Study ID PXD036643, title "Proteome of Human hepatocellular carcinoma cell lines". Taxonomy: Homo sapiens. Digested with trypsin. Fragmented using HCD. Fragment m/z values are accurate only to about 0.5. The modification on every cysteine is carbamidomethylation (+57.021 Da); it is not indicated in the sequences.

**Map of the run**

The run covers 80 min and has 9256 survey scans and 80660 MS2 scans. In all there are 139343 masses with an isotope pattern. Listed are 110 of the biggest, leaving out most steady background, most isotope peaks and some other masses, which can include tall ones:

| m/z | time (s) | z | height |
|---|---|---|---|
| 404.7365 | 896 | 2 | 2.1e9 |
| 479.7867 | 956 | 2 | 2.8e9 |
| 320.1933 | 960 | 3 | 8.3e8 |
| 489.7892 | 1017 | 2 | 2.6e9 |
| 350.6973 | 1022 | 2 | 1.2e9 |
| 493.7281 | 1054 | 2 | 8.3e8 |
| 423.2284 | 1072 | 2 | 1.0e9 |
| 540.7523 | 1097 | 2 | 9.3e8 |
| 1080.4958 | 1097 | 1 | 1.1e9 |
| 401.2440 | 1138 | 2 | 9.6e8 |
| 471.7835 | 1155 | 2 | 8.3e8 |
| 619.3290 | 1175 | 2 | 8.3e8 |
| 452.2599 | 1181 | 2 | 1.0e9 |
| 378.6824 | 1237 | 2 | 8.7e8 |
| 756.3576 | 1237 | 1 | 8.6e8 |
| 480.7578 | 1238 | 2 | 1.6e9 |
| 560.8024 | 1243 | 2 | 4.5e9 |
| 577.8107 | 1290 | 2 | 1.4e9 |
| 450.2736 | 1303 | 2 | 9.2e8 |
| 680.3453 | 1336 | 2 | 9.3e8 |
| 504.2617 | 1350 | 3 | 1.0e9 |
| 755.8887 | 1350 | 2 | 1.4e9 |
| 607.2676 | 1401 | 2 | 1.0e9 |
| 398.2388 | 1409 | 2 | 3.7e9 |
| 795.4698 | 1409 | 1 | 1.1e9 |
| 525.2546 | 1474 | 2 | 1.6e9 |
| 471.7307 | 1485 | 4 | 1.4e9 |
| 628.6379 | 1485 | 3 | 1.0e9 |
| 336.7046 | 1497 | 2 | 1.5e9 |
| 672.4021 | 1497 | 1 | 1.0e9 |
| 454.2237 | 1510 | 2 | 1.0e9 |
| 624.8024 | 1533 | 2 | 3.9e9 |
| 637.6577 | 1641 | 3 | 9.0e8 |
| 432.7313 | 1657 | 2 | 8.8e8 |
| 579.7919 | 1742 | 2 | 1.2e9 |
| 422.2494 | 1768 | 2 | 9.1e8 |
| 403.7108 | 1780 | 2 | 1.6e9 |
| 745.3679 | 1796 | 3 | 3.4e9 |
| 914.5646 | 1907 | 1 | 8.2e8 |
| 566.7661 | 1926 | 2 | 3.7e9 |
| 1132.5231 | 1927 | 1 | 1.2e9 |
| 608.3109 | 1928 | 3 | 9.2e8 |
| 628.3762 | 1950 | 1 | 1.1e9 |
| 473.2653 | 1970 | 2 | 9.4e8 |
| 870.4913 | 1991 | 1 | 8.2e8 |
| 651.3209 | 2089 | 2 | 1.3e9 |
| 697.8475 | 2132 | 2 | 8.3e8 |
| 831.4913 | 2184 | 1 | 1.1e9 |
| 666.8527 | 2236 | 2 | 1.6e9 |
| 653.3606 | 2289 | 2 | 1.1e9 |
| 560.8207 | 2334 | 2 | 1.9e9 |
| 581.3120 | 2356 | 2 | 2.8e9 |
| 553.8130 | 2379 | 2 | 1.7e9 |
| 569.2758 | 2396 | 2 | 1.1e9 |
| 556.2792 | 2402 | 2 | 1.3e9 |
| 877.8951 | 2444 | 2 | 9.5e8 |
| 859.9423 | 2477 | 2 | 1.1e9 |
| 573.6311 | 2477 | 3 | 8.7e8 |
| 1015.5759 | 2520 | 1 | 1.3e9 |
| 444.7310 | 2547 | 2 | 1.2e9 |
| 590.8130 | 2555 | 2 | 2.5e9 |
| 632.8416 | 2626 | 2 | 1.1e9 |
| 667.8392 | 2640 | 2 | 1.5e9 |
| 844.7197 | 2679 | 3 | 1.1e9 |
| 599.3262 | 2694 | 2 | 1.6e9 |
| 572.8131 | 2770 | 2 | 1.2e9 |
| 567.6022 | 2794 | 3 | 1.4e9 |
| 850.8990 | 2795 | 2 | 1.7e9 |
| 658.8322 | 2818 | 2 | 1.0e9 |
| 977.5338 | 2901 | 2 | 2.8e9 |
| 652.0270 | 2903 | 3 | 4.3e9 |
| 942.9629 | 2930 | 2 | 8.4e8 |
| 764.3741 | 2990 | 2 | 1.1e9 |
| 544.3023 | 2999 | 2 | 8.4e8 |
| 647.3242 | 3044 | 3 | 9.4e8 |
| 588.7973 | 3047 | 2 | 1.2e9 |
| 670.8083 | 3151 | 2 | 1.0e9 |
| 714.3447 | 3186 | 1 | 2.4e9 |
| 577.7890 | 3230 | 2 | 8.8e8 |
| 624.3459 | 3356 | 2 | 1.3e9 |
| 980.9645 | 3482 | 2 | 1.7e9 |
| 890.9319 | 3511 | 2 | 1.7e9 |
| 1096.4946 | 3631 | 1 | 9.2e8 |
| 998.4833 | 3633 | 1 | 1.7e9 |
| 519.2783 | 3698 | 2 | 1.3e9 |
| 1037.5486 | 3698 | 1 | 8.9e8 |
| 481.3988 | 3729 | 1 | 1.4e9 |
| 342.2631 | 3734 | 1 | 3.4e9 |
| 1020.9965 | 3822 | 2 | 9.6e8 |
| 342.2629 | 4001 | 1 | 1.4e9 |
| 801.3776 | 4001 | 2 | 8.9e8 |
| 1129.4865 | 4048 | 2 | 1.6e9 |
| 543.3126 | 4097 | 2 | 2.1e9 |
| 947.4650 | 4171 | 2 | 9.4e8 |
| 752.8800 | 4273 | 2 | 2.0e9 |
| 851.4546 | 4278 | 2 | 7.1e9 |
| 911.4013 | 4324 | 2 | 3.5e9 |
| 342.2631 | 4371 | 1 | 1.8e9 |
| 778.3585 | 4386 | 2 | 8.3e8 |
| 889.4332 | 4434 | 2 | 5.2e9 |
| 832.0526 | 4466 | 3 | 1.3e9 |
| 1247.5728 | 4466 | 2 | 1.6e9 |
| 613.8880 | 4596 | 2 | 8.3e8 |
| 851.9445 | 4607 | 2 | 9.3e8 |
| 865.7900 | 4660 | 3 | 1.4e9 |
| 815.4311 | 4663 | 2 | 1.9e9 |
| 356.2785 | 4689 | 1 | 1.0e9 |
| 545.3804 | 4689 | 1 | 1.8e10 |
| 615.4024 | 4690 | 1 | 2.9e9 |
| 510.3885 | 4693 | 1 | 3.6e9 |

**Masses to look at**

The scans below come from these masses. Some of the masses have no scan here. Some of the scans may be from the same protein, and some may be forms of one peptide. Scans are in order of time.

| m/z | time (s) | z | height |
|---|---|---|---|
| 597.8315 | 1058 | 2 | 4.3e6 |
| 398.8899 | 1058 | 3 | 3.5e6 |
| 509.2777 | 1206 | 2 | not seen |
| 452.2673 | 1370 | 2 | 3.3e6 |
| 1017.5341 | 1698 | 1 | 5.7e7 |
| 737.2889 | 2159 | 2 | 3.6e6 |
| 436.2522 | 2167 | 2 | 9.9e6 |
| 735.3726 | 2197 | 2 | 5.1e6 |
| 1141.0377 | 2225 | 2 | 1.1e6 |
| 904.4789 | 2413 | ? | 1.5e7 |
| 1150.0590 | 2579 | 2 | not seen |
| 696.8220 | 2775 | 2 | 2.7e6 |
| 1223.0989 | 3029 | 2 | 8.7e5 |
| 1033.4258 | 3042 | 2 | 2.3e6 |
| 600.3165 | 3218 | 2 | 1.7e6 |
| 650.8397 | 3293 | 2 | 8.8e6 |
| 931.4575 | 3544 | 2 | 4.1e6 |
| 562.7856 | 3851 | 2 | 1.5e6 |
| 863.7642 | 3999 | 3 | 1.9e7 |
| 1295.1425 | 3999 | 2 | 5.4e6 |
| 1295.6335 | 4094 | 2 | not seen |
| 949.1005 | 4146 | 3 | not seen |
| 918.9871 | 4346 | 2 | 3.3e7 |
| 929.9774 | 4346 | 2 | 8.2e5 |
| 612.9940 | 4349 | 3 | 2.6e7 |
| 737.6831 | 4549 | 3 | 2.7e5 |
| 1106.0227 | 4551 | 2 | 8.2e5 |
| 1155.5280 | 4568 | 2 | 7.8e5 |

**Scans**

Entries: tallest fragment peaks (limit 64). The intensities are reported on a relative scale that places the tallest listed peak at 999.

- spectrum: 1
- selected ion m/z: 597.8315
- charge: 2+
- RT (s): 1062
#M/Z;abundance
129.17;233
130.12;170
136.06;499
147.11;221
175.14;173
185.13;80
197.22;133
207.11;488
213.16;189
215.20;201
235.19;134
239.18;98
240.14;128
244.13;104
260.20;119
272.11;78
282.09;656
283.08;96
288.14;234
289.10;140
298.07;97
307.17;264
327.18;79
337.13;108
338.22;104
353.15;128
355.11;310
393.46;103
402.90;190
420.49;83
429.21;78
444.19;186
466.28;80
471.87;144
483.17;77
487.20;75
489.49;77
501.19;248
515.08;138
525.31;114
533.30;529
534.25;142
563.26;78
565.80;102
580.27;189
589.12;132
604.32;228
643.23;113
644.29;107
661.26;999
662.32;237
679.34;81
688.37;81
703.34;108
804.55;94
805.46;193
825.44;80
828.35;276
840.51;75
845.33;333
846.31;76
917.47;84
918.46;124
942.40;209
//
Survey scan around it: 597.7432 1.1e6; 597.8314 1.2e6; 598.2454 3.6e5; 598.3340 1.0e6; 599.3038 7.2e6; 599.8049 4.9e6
Fragment annotation: y1 = 147.11; y2 = 260.20; y4 = 487.20; y6 = 688.37; y7 = 825.44; y1-H2O = 129.17; b2-H2O = 239.18; b2-NH3 = 240.14; b3-NH3 = 353.15; b4-H2O = 489.49; b5-NH3 = 604.32; b7-NH3 = 805.46; b8-H2O = 917.47; b8-NH3 = 918.46; y3-H2O or b6++ = 355.11; prec-H2O++ = 589.12
Candidate: QQLHNSNIIK, probable, 90%

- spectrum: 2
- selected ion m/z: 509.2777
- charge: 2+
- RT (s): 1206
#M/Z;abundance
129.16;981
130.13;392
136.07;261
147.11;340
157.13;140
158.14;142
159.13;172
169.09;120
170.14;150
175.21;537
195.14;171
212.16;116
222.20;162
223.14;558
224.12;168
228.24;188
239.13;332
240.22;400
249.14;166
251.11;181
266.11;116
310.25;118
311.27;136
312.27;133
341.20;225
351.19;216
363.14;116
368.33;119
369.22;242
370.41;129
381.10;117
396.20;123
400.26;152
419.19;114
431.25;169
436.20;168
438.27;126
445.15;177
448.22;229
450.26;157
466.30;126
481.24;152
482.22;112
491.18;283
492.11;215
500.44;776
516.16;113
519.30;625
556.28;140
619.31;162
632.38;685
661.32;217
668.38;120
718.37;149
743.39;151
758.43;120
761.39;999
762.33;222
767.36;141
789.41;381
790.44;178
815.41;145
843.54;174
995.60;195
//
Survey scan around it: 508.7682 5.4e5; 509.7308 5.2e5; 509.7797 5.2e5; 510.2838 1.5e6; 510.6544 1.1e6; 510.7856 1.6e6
Fragment annotation: y1 = 175.21; y3 = 448.22; y4 = 519.30; y5 = 632.38; y6 = 761.39; b7 = 843.54; y1-H2O = 157.13; y1-NH3 = 158.14; y3-NH3 = 431.25; y6-H2O = 743.39; b2-H2O = 239.13; b2-NH3 = 240.22; b3-NH3 = 369.22; b4-H2O = 481.24; prec-H2O++ = 500.44; y6 M+1 = 762.33
Candidate: QKELACLR, secure, 99%

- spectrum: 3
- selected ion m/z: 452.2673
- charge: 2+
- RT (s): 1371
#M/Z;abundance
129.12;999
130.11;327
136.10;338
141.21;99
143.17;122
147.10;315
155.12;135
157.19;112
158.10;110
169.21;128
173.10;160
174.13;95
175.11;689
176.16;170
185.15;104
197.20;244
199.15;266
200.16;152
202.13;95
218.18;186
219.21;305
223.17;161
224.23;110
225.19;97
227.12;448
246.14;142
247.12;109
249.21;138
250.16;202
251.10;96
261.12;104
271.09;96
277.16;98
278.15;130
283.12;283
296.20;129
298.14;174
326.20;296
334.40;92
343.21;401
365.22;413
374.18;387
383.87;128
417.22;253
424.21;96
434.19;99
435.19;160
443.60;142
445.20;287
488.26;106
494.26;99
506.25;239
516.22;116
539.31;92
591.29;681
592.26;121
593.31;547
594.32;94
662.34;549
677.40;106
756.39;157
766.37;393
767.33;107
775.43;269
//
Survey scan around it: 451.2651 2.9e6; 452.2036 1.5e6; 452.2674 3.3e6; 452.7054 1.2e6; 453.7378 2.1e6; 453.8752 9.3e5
Fragment annotation: y1 = 147.10; y2 = 218.18; y3 = 365.22; y4 = 494.26; y5 = 591.29; y6 = 662.34; y7 = 775.43; b5 = 539.31; y1-H2O = 129.12; b3-NH3 = 296.20; y5 M+1 = 592.26
Candidate: KLAPEFAK, secure, 99%

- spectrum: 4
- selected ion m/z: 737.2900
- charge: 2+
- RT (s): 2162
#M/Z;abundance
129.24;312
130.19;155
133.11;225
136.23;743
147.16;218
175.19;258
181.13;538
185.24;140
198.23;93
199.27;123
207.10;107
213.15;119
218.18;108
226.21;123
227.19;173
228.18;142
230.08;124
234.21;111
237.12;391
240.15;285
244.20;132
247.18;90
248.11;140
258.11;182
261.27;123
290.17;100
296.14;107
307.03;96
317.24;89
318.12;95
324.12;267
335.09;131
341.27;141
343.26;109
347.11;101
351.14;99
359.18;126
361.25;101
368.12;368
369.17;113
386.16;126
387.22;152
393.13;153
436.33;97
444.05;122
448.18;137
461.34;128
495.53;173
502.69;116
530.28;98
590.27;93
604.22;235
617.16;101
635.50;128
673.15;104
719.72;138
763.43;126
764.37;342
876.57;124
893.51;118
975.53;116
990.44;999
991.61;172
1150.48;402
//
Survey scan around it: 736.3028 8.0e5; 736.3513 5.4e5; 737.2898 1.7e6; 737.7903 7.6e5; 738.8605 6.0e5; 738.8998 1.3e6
Fragment annotation: y1 = 175.19; y2 = 335.09; y3 = 448.18; y5 = 604.22; y6 = 764.37; y7 = 893.51; y8 = 990.44; y9 = 1150.48; b2 = 324.12; y2-H2O = 317.24; y2-NH3 = 318.12; y4-NH3 = 530.28; a2 = 296.14; y8 M+1 = 991.61
Candidate: YCCPECGVLCR, secure, 99%

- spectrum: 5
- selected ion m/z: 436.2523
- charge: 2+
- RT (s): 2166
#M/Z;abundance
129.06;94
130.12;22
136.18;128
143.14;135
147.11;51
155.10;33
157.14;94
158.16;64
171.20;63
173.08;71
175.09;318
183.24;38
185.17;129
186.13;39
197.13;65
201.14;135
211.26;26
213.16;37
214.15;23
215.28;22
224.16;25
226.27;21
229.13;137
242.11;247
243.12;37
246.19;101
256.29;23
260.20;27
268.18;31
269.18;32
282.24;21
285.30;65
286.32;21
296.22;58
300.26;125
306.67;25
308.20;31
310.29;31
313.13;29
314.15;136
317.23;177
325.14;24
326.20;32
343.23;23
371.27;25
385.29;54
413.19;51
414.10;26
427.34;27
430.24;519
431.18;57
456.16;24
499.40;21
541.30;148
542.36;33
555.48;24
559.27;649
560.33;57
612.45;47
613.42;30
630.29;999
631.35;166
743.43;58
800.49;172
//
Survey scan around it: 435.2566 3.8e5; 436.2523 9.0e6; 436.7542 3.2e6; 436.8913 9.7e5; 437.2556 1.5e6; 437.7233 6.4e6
Fragment annotation: y1 = 175.09; y2 = 246.19; y3 = 317.23; y4 = 430.24; y5 = 559.27; y6 = 630.29; y7 = 743.43; y8 = 800.49; b2 = 129.06; b3 = 242.11; b4 = 313.13; y1-H2O = 157.14; y2-NH3 = 229.13; y4-NH3 = 413.19; y5-H2O = 541.30; b3-H2O = 224.16; y4 M+1 = 431.18; y5 M+1 = 560.33; y6 M+1 = 631.35
Candidate: AGLAELAAR, uncertain, 60% / LQAAGNAVK, uncertain, 40%
More than one sequence is compatible with the scan.

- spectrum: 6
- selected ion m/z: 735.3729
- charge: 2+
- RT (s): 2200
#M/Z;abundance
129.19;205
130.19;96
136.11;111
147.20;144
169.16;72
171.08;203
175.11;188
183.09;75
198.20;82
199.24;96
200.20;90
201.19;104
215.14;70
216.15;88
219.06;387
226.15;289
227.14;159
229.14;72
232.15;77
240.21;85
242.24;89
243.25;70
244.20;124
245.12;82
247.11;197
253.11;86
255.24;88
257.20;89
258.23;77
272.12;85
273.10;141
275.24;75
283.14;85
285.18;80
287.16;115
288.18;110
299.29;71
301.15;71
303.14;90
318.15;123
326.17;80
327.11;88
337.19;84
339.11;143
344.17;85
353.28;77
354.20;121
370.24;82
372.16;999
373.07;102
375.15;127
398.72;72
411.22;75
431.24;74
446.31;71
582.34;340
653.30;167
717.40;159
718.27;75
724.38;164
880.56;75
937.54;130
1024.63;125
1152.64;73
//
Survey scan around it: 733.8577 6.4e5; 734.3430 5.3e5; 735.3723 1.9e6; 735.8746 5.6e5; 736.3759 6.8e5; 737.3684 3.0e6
Fragment annotation: y1 = 147.20; y2 = 275.24; y3 = 372.16; y5 = 582.34; y6 = 653.30; y7 = 724.38; y9 = 880.56; y10 = 937.54; y11 = 1024.63; y13 = 1152.64; b2 = 247.11; b3 = 318.15; b4 = 375.15; b5 = 446.31; y2-H2O = 257.20; y3-H2O = 354.20; b2-H2O = 229.14; b3-NH3 = 301.15; a2 = 219.06; y3 M+1 = 373.07
Candidate: DMAGASGGVAAPLPQK, secure, 99%

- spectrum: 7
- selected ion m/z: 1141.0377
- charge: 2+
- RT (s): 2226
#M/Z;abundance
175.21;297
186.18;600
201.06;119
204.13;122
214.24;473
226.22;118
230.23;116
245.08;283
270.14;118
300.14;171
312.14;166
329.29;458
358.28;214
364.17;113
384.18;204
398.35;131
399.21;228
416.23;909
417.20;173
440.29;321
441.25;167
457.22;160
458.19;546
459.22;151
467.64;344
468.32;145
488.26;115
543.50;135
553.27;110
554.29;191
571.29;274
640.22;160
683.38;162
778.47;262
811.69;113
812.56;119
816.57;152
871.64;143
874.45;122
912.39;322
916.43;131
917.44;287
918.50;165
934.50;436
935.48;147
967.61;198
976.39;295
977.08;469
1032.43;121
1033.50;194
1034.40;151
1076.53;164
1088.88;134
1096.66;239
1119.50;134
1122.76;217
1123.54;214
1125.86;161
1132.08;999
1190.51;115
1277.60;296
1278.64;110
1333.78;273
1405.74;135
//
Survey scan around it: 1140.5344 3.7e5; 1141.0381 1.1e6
Fragment annotation: y1 = 175.21; y4 = 416.23; y9 = 934.50; y18++ = 912.39; b2 = 214.24; b3 = 329.29; b4 = 458.19; b5 = 571.29; y4-NH3 = 399.21; y9-NH3 = 917.44; y13-NH3 = 1277.60; b3-NH3 = 312.14; b4-H2O = 440.29; b5-H2O = 553.27; b6-H2O = 640.22; a2 = 186.18; b5-NH3 or y5-H2O = 554.29; y4 M+1 = 417.20; b4 M+1 = 459.22; y9-NH3 M+1 = 918.50; y9 M+1 = 935.48; y13-NH3 M+1 = 1278.64
Candidate: NVDELSSLQSSADTSSSRPGSR isolated at M+1, probable, 90%

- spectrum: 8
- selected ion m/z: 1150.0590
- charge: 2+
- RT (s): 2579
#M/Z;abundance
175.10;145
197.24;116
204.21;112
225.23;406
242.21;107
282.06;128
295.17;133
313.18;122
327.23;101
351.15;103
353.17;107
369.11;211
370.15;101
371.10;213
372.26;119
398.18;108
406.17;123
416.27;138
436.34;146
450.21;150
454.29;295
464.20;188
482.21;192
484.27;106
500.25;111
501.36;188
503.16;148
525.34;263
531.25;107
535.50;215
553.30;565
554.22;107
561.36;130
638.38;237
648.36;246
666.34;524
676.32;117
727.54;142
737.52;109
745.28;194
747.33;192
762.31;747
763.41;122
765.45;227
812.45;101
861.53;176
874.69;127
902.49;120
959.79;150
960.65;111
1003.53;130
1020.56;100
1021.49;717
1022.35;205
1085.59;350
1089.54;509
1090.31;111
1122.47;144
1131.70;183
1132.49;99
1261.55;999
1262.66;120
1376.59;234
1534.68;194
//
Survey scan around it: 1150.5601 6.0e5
Fragment annotation: y1 = 175.10; y4 = 450.21; y7 = 762.31; y10 = 1089.54; y12 = 1261.55; y13 = 1376.59; y15 = 1534.68; b2 = 225.23; b3 = 282.06; b4 = 369.11; b5 = 482.21; b6 = 553.30; b7 = 666.34; b8 = 765.45; b4-H2O = 351.15; b5-H2O = 464.20; b7-H2O = 648.36; b8-H2O = 747.33; b11-H2O = 1020.56; a5 = 454.29; a6 = 525.34; a7 = 638.38; y8 or b18++ = 861.53; b6 M+1 = 554.22; y7 M+1 = 763.41; y12 M+1 = 1262.66
Candidate: HSGSLALVSADGDEVVPSQSTSR, secure, 99%

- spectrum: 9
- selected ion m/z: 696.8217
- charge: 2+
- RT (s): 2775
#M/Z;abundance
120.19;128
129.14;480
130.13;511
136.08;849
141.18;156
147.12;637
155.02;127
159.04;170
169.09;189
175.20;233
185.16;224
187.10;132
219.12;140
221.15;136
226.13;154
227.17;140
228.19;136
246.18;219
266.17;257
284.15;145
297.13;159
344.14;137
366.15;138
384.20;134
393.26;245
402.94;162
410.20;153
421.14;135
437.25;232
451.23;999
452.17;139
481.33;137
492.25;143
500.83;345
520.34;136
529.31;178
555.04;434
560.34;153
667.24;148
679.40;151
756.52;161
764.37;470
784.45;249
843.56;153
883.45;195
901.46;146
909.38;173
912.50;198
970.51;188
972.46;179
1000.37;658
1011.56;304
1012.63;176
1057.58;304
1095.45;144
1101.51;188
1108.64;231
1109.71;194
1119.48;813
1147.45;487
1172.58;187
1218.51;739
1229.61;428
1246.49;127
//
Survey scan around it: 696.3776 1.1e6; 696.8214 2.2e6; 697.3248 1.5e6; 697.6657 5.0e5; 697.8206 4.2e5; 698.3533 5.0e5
Fragment annotation: y1 = 147.12; y2 = 246.18; y3 = 393.26; y9 = 970.51; y10 = 1057.58; y10++ = 529.31; y11 = 1172.58; y12 = 1229.61; b2 = 221.15; b10 = 1000.37; b11 = 1147.45; b12 = 1246.49; y1-H2O = 129.14; y1-NH3 = 130.13; imm F = 120.19
Candidate: YGDSGEQIAGFVK with a sodium ion in place of a proton (+21.982 Da); the site is not settled, probable, 90%

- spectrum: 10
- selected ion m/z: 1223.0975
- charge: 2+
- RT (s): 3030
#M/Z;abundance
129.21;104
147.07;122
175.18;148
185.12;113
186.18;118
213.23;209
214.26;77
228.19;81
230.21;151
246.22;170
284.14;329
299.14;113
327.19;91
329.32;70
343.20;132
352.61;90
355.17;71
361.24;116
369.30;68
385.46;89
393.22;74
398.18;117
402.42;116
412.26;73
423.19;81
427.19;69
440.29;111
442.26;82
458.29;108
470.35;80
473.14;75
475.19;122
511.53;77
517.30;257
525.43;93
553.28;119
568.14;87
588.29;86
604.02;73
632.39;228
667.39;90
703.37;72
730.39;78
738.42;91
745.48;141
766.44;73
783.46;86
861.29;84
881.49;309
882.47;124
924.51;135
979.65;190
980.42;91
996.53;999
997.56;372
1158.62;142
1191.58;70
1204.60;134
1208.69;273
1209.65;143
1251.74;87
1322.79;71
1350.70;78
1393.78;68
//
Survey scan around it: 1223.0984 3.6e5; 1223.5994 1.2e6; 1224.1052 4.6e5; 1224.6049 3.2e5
Fragment annotation: y1 = 175.18; y3 = 402.42; y4 = 517.30; y5 = 632.39; y6 = 745.48; y10 = 1251.74; y11 = 1322.79; y12 = 1393.78; b2 = 213.23; b3 = 284.14; b5 = 511.53; a2 = 185.12; a4 = 369.30
Candidate: VIAINVDDPDAANYNDIN[+0.9840]DVKR, secure, 98%

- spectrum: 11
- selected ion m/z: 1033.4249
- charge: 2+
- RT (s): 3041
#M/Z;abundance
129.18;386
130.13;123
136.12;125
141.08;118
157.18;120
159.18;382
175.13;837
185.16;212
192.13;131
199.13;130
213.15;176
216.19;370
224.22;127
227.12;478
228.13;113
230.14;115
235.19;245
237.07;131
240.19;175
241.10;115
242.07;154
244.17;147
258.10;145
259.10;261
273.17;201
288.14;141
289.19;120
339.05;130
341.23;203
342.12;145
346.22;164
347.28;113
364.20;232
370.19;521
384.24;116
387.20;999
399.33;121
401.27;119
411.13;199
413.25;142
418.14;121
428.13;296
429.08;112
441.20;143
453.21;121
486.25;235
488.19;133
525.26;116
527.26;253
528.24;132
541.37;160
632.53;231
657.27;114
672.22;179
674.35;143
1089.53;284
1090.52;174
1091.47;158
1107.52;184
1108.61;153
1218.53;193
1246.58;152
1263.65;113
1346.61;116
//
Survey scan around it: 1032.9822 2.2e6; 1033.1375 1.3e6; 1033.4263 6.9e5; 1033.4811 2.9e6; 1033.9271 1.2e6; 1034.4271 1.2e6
Fragment annotation: y1 = 175.13; y3 = 387.20; y4 = 486.25; y5 = 672.22; y8 = 1089.53; y9 = 1218.53; y10 = 1346.61; b2 = 216.19; b3 = 273.17; y1-H2O = 157.18; y3-NH3 = 370.19; b2-NH3 = 199.13; b4-H2O = 441.20; imm W = 159.18; y8 M+1 = 1090.52
Candidate: NTGWTCQECQEWVPDR, secure, 99%

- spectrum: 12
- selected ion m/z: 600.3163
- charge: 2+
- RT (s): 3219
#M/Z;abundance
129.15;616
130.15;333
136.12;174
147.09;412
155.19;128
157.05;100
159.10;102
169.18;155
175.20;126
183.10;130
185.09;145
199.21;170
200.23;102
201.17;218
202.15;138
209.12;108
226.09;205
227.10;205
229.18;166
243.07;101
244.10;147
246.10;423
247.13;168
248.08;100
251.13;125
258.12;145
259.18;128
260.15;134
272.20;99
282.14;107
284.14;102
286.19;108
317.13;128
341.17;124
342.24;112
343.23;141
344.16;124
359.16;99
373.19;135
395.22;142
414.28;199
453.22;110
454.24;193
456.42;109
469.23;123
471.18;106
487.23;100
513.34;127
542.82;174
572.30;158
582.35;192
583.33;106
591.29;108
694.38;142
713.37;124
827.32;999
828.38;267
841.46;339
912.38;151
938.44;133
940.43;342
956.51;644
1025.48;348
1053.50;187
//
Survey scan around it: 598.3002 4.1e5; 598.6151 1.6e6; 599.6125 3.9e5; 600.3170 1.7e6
Fragment annotation: y1 = 147.09; y2 = 260.15; y3 = 373.19; y6 = 694.38; y7 = 841.46; y8 = 956.51; y9++ = 542.82; b2 = 244.10; b3 = 359.16; b7 = 827.32; b8 = 940.43; b9 = 1053.50; y1-H2O = 129.15; y8-H2O = 938.44; b2-H2O = 226.09; b2-NH3 = 227.10; b3-H2O = 341.17; a8 = 912.38; prec-H2O++ = 591.29; b7 M+1 = 828.38
Candidate: DKDFAIDIIK plus a sodium ion in place of a proton (+21.982 Da), site not determined, probable, 90%

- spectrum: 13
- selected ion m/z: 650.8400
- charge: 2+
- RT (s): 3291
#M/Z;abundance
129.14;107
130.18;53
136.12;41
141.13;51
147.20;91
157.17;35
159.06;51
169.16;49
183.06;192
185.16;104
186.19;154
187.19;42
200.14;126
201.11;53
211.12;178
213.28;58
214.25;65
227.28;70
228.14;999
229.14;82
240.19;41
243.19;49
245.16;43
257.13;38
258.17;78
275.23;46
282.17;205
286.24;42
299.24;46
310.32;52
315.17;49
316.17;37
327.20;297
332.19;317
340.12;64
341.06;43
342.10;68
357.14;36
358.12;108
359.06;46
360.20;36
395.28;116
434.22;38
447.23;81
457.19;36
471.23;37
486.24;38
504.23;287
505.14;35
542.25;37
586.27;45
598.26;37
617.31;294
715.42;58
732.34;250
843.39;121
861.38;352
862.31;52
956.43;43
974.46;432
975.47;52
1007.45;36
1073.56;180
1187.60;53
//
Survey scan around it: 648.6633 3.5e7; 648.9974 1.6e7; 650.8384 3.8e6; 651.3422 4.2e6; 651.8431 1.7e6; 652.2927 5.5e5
Fragment annotation: y1 = 147.20; y2 = 275.23; y3 = 332.19; y4 = 447.23; y5 = 504.23; y6 = 617.31; y7 = 732.34; y8 = 861.38; y9 = 974.46; y10 = 1073.56; y11 = 1187.60; b2 = 228.14; b3 = 327.20; y1-H2O = 129.14; y2-H2O = 257.13; y2-NH3 = 258.17; y3-NH3 = 315.17; y5-H2O = 486.24; y7-NH3 = 715.42; y8-H2O = 843.39; y9-H2O = 956.43; b2-NH3 = 211.12; b3-NH3 = 310.32; a2 = 200.14; a3 = 299.24; y5 M+1 = 505.14; y8 M+1 = 862.31; y9 M+1 = 975.47
Candidate: LNVLEDLGDGQK, secure, 99%

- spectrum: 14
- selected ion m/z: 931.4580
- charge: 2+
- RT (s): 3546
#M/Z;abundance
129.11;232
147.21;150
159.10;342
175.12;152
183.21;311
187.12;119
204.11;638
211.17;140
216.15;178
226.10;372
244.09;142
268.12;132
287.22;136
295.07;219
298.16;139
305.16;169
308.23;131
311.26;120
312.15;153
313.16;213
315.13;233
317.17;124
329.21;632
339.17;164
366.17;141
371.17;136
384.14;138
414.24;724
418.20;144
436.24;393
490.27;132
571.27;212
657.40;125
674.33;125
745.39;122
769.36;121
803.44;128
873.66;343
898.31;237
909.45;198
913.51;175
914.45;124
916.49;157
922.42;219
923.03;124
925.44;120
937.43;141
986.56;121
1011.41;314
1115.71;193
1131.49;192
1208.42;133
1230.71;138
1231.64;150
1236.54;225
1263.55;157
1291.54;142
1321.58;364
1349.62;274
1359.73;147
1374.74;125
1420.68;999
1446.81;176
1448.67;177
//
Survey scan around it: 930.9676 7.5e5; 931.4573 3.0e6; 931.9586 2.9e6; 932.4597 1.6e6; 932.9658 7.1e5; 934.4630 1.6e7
Fragment annotation: y1 = 147.21; y2 = 204.11; y3 = 317.17; y4 = 414.24; y10 = 1115.71; y11 = 1230.71; y12 = 1359.73; y13 = 1446.81; b3 = 287.22; b8 = 898.31; b9 = 1011.41; b11 = 1236.54; b12 = 1349.62; b13 = 1448.67; y1-H2O = 129.11; y2-NH3 = 187.12; a12 = 1321.58; a13 = 1420.68; prec-H2O++ = 922.42
Candidate: ATNESEDEIPQLVPIGK + a sodium ion in place of a proton (+21.982 Da) (site open), probable, 90%

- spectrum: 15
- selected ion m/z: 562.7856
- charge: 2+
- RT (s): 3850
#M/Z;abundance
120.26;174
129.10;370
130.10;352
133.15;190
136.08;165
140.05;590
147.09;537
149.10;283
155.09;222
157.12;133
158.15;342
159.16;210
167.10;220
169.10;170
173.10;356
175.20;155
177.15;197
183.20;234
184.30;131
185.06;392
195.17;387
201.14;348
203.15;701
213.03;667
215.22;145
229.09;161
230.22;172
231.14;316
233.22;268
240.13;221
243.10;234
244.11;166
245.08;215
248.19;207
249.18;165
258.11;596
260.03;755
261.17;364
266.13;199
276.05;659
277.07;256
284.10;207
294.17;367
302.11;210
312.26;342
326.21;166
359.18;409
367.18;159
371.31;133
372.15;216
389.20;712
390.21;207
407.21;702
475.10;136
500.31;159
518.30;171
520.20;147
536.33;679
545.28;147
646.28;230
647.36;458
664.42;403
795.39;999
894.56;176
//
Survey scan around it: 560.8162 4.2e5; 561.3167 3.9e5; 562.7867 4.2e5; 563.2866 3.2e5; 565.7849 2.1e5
Fragment annotation: y1 = 147.09; y2 = 276.05; y3 = 389.20; b2 = 260.03; b3 = 359.18; y1-H2O = 129.10; y3-NH3 = 372.15; b2-NH3 = 243.10; y3 M+1 = 390.21
Candidate: KMVM[+15.9949]ETIEK, secure, 98%

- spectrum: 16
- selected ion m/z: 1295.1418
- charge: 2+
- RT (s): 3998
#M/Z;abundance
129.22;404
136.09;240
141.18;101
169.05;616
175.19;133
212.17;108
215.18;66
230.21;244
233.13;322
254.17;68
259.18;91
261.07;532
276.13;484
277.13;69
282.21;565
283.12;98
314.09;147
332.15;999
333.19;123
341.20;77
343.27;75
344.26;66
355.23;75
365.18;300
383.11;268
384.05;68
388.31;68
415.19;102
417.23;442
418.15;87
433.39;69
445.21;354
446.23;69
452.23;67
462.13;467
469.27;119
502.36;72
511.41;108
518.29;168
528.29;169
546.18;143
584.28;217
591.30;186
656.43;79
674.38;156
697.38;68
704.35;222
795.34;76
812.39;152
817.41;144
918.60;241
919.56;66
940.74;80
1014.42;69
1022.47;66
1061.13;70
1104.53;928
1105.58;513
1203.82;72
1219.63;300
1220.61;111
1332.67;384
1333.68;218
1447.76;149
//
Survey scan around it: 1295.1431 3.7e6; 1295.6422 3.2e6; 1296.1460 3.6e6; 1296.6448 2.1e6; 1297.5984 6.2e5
Fragment annotation: y1 = 175.19; y2 = 276.13; y4 = 462.13; y5 = 591.30; y6 = 704.35; y7 = 817.41; y8 = 918.60; y9 = 1104.53; y10 = 1219.63; y11 = 1332.67; y12 = 1447.76; y17++ = 1022.47; b2 = 261.07; b3 = 332.15; b4 = 445.21; b5 = 546.18; b6 = 674.38; b9 = 1014.42; y2-NH3 = 259.18; y3-NH3 = 388.31; b3-H2O = 314.09; b5-H2O = 528.29; b6-H2O = 656.43; a2 = 233.13; a4 = 417.23; a5 = 518.29; b4 M+1 = 446.23; y8 M+1 = 919.56; y9 M+1 = 1105.58; y10 M+1 = 1220.61; y11 M+1 = 1333.68
Candidate: YPALTKPENQDIDWTLLEGETR, secure, 99%

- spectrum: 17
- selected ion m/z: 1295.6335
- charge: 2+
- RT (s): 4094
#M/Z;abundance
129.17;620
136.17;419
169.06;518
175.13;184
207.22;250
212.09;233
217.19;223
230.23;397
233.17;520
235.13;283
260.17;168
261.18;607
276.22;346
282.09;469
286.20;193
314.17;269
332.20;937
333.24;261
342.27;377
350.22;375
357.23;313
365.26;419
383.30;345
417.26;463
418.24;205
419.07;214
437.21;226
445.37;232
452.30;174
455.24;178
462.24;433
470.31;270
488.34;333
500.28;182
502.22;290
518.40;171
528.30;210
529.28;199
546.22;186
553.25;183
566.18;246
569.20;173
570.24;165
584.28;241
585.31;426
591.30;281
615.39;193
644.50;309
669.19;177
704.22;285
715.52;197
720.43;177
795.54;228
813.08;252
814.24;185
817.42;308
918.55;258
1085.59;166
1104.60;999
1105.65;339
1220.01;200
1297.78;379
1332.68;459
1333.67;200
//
Against scan 16, this peptide measures about 0.98 Da heavier. Recurring here: that scan's y1, y2, y4, y5, y7, y8, y9 and y11.
Fragment annotation: y1 = 175.13; y2 = 276.22; y4 = 462.24; y5 = 591.30; y7 = 817.42; y8 = 918.55; y9 = 1104.60; y11 = 1332.68; b2 = 261.18; b3 = 332.20; b4 = 445.37; b5 = 546.22; y12-H2O++ = 715.52; b3-H2O = 314.17; b5-H2O = 528.30; a2 = 233.17; a4 = 417.26; a5 = 518.40; y9 M+1 = 1105.65; y11 M+1 = 1333.67
Candidate: YPALTKPEN[+0.9840]QDIDWTLLEGETR, uncertain, 60% / YPALTKPENQ[+0.9840]DIDWTLLEGETR, outside chance, 20%
The peaks do not settle the modification site.

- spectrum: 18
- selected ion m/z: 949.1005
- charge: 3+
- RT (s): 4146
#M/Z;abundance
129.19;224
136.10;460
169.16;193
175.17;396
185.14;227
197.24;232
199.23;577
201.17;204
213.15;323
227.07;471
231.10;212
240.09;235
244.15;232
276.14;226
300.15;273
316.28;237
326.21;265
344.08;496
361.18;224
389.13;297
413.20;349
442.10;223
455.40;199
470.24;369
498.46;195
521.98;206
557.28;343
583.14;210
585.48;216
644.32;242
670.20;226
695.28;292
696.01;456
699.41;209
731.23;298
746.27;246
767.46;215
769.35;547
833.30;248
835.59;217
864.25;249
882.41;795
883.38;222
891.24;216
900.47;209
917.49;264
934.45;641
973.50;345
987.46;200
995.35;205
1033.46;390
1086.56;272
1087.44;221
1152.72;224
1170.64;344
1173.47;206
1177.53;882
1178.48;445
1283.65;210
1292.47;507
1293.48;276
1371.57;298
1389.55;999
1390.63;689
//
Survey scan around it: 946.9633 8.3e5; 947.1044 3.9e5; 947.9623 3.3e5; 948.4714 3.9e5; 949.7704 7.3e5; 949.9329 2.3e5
Fragment annotation: y1 = 175.17; y3 = 361.18; y6 = 644.32; y7 = 731.23; y10 = 973.50; y12 = 1177.53; y13 = 1292.47; y14 = 1389.55; y14++ = 695.28; b2 = 185.14; b4 = 413.20; b8 = 769.35; b10 = 995.35; b10++ = 498.46; b9 or y17++ = 882.41; y12 M+1 = 1178.48; y13 M+1 = 1293.48; y14 M+1 = 1390.63
Candidate: SPLDPDSGLLSCTLPN[+0.9840]GFGGQSGPEGER, probable, 85%

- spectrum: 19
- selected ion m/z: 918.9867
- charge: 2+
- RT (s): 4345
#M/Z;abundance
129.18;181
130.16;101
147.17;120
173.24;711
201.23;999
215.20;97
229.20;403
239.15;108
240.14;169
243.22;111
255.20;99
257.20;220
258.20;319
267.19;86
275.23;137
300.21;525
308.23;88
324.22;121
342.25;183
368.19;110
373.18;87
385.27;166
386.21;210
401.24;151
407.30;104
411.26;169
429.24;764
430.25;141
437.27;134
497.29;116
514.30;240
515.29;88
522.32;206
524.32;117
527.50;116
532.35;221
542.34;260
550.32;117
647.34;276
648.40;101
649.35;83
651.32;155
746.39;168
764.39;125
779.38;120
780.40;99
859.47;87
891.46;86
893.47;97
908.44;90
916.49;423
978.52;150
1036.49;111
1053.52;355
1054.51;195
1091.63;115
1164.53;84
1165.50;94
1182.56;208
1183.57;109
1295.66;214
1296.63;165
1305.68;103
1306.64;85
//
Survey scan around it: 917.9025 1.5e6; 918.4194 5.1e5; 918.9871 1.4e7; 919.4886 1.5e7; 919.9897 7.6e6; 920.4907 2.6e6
Fragment annotation: y1 = 147.17; y2 = 275.23; y4 = 532.35; y5 = 647.34; y6 = 746.39; y7 = 859.47; y8 = 916.49; y9 = 1053.52; y9++ = 527.50; y10 = 1182.56; y11 = 1295.66; b2 = 201.23; b3 = 300.21; b4 = 429.24; b5 = 542.34; b9 = 978.52; b10 = 1091.63; b12 = 1305.68; y2-H2O = 257.20; y2-NH3 = 258.20; y3-H2O = 385.27; y3-NH3 = 386.21; y9-NH3 = 1036.49; b4-H2O = 411.26; b5-H2O = 524.32; a2 = 173.24; a4 = 401.24; a5 or y4-H2O = 514.30; b4 M+1 = 430.25; y5 M+1 = 648.40; y9 M+1 = 1054.51; y10 M+1 = 1183.57; y11 M+1 = 1296.63; b12 M+1 = 1306.64
Candidate: SLVEIIEHGLVDEQQK, secure, 99%

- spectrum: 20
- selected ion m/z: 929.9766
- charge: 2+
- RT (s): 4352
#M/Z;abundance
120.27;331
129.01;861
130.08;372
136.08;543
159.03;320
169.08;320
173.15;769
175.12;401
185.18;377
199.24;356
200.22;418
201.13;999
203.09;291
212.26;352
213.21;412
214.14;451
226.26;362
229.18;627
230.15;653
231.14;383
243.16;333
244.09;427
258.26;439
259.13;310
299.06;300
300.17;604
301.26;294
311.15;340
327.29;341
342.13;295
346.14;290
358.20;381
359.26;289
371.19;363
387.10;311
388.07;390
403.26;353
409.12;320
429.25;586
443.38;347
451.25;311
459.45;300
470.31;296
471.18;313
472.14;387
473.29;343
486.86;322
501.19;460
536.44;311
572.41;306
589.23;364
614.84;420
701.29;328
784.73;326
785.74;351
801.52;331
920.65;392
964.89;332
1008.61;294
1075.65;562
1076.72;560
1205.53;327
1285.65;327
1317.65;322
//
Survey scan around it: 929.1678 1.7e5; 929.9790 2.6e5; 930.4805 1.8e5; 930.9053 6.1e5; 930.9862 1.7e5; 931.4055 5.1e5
Fragment annotation: no assignments
Candidate: no confident match

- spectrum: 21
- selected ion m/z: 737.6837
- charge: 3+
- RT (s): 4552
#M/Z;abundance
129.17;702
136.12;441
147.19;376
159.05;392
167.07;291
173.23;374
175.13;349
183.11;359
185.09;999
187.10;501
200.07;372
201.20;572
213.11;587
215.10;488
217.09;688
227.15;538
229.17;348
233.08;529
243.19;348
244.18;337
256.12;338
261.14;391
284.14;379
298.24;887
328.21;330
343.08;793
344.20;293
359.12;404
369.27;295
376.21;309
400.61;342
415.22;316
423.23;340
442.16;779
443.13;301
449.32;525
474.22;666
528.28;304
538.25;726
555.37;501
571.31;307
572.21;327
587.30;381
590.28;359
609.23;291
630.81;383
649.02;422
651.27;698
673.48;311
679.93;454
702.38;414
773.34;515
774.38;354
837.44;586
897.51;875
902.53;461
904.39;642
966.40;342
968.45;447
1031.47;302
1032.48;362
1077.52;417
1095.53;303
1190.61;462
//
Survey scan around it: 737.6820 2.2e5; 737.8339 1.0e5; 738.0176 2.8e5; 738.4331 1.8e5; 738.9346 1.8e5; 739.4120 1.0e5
Fragment annotation: y1 = 147.19; y3 = 423.23; y4 = 538.25; y5 = 651.27; y8 = 966.40; y9 = 1095.53; b2 = 213.11; b4 = 442.16; b5 = 555.37; b6 = 702.38; b8 = 904.39; b17++ = 968.45; a2 = 185.09; b15++ or y7 = 837.44; b4 M+1 = 443.13
Candidate: VINDLFSDVLEEGELDM[+15.9949]EK, secure, 99%

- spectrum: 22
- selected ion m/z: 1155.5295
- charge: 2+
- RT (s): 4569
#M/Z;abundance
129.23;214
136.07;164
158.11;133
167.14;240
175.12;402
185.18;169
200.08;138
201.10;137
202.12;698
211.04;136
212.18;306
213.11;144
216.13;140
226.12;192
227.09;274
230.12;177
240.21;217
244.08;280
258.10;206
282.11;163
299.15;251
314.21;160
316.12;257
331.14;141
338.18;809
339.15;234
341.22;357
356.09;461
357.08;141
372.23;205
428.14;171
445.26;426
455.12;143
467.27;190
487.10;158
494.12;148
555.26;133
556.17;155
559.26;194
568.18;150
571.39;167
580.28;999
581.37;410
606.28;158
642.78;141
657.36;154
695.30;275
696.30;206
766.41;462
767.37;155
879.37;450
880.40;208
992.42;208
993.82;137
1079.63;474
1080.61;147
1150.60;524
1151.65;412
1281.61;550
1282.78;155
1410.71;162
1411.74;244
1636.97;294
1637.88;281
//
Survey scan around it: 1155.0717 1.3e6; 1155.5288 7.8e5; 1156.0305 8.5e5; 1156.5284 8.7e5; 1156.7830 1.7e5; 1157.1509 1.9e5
Fragment annotation: y1 = 175.12; y2 = 338.18; y3 = 467.27; y4 = 580.28; y5 = 695.30; y6 = 766.41; y7 = 879.37; y8 = 992.42; y9 = 1079.63; y10 = 1150.60; y11 = 1281.61; y12 = 1410.71; b2 = 202.12; b3 = 316.12; b4 = 445.26; y1-NH3 = 158.11; b2-NH3 = 185.18; b3-NH3 = 299.15; b4-NH3 = 428.14; b5-H2O = 555.26; b5-NH3 = 556.17; b6-NH3 = 657.36; imm Y = 136.07; y4 M+1 = 581.37; y6 M+1 = 767.37; y7 M+1 = 880.40; y9 M+1 = 1080.61; y10 M+1 = 1151.65; y11 M+1 = 1282.78
Candidate: NSNEQTPEEMASLIADLEYR, secure, 99%

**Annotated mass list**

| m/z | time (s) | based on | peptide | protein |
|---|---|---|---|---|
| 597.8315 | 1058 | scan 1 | QQLHNSNIIK | - |
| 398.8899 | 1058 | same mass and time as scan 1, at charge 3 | QQLHNSNIIK | - |
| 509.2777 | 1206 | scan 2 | QKELACLR | ANLN |
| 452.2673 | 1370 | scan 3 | KLAPEFAK | PRDX6 |
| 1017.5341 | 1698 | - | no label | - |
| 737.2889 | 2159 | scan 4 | YCCPECGVLCR | ZNF592 |
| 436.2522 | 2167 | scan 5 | AGLAELAAR (uncertain) | GPS1, if the peptide is right |
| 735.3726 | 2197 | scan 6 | DMAGASGGVAAPLPQK | LRP12 |
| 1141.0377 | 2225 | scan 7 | NVDELSSLQSSADTSSSRPGSR isolated at M+1 | ZNF592 |
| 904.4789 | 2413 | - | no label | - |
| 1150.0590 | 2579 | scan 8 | HSGSLALVSADGDEVVPSQSTSR | LRP12 |
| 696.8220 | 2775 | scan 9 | YGDSGEQIAGFVK and a sodium ion in place of a proton (+21.982 Da), position not fixed by the fragments | CTSA |
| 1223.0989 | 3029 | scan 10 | VIAINVDDPDAANYNDIN[+0.9840]DVKR | PPA1 |
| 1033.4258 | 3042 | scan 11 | NTGWTCQECQEWVPDR | ZNF592 |
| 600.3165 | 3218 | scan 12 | DKDFAIDIIK with a sodium ion in place of a proton (+21.982 Da); the site is not settled | PPA1 |
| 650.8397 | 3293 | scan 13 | LNVLEDLGDGQK | PLS3 |
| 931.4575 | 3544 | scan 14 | ATNESEDEIPQLVPIGK with a sodium ion in place of a proton (+21.982 Da); the site is not settled | RSL1D1 |
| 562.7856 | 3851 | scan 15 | KMVM[+15.9949]ETIEK | SF3B1 |
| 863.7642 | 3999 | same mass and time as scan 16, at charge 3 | YPALTKPENQDIDWTLLEGETR | PLS3 |
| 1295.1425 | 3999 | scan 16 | YPALTKPENQDIDWTLLEGETR | PLS3 |
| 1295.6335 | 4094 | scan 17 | YPALTKPEN[+0.9840]QDIDWTLLEGETR (site uncertain) | PLS3 |
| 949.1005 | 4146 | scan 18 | SPLDPDSGLLSCTLPN[+0.9840]GFGGQSGPEGER | SENP3 |
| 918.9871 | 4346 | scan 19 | SLVEIIEHGLVDEQQK | SF3B1 |
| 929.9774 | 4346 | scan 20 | no label | - |
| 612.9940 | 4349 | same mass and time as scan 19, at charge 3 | SLVEIIEHGLVDEQQK | SF3B1 |
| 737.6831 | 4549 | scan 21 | VINDLFSDVLEEGELDM[+15.9949]EK | ANLN |
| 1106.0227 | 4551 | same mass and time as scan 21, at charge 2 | VINDLFSDVLEEGELDM[+15.9949]EK | ANLN |
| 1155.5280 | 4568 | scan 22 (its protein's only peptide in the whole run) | NSNEQTPEEMASLIADLEYR | LIG4 (rests on one peptide) |

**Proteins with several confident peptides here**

- Scans 2 and 21: 2 peptides of Anillin (ANLN, Q9NQW6). These scans cover residues 432-439 and 564-582 of its 1124 residues.
- Scans 4, 7 and 11: 3 peptides of Zinc finger protein 592 (ZNF592, Q92610). These scans cover residues 768-778, 920-941 and 980-995 of its 1267 residues.
- Scans 6 and 8: 2 peptides of Low-density lipoprotein receptor-related protein 12 (LRP12, Q9Y561). These scans cover residues 614-636 and 663-678 of its 859 residues.
- Scans 10 and 12: 2 peptides of Inorganic pyrophosphatase (PPA1, Q15181). These scans cover residues 156-177 and 212-221 of its 289 residues.
- Scans 13, 16 and 17: 2 peptides of Plastin-3 (PLS3, P13797). These scans cover residues 377-398 and 507-518 of its 630 residues.
- Scans 15 and 19: 2 peptides of Splicing factor 3B subunit 1 (SF3B1, O75533). These scans cover residues 685-700 and 866-874 of its 1304 residues.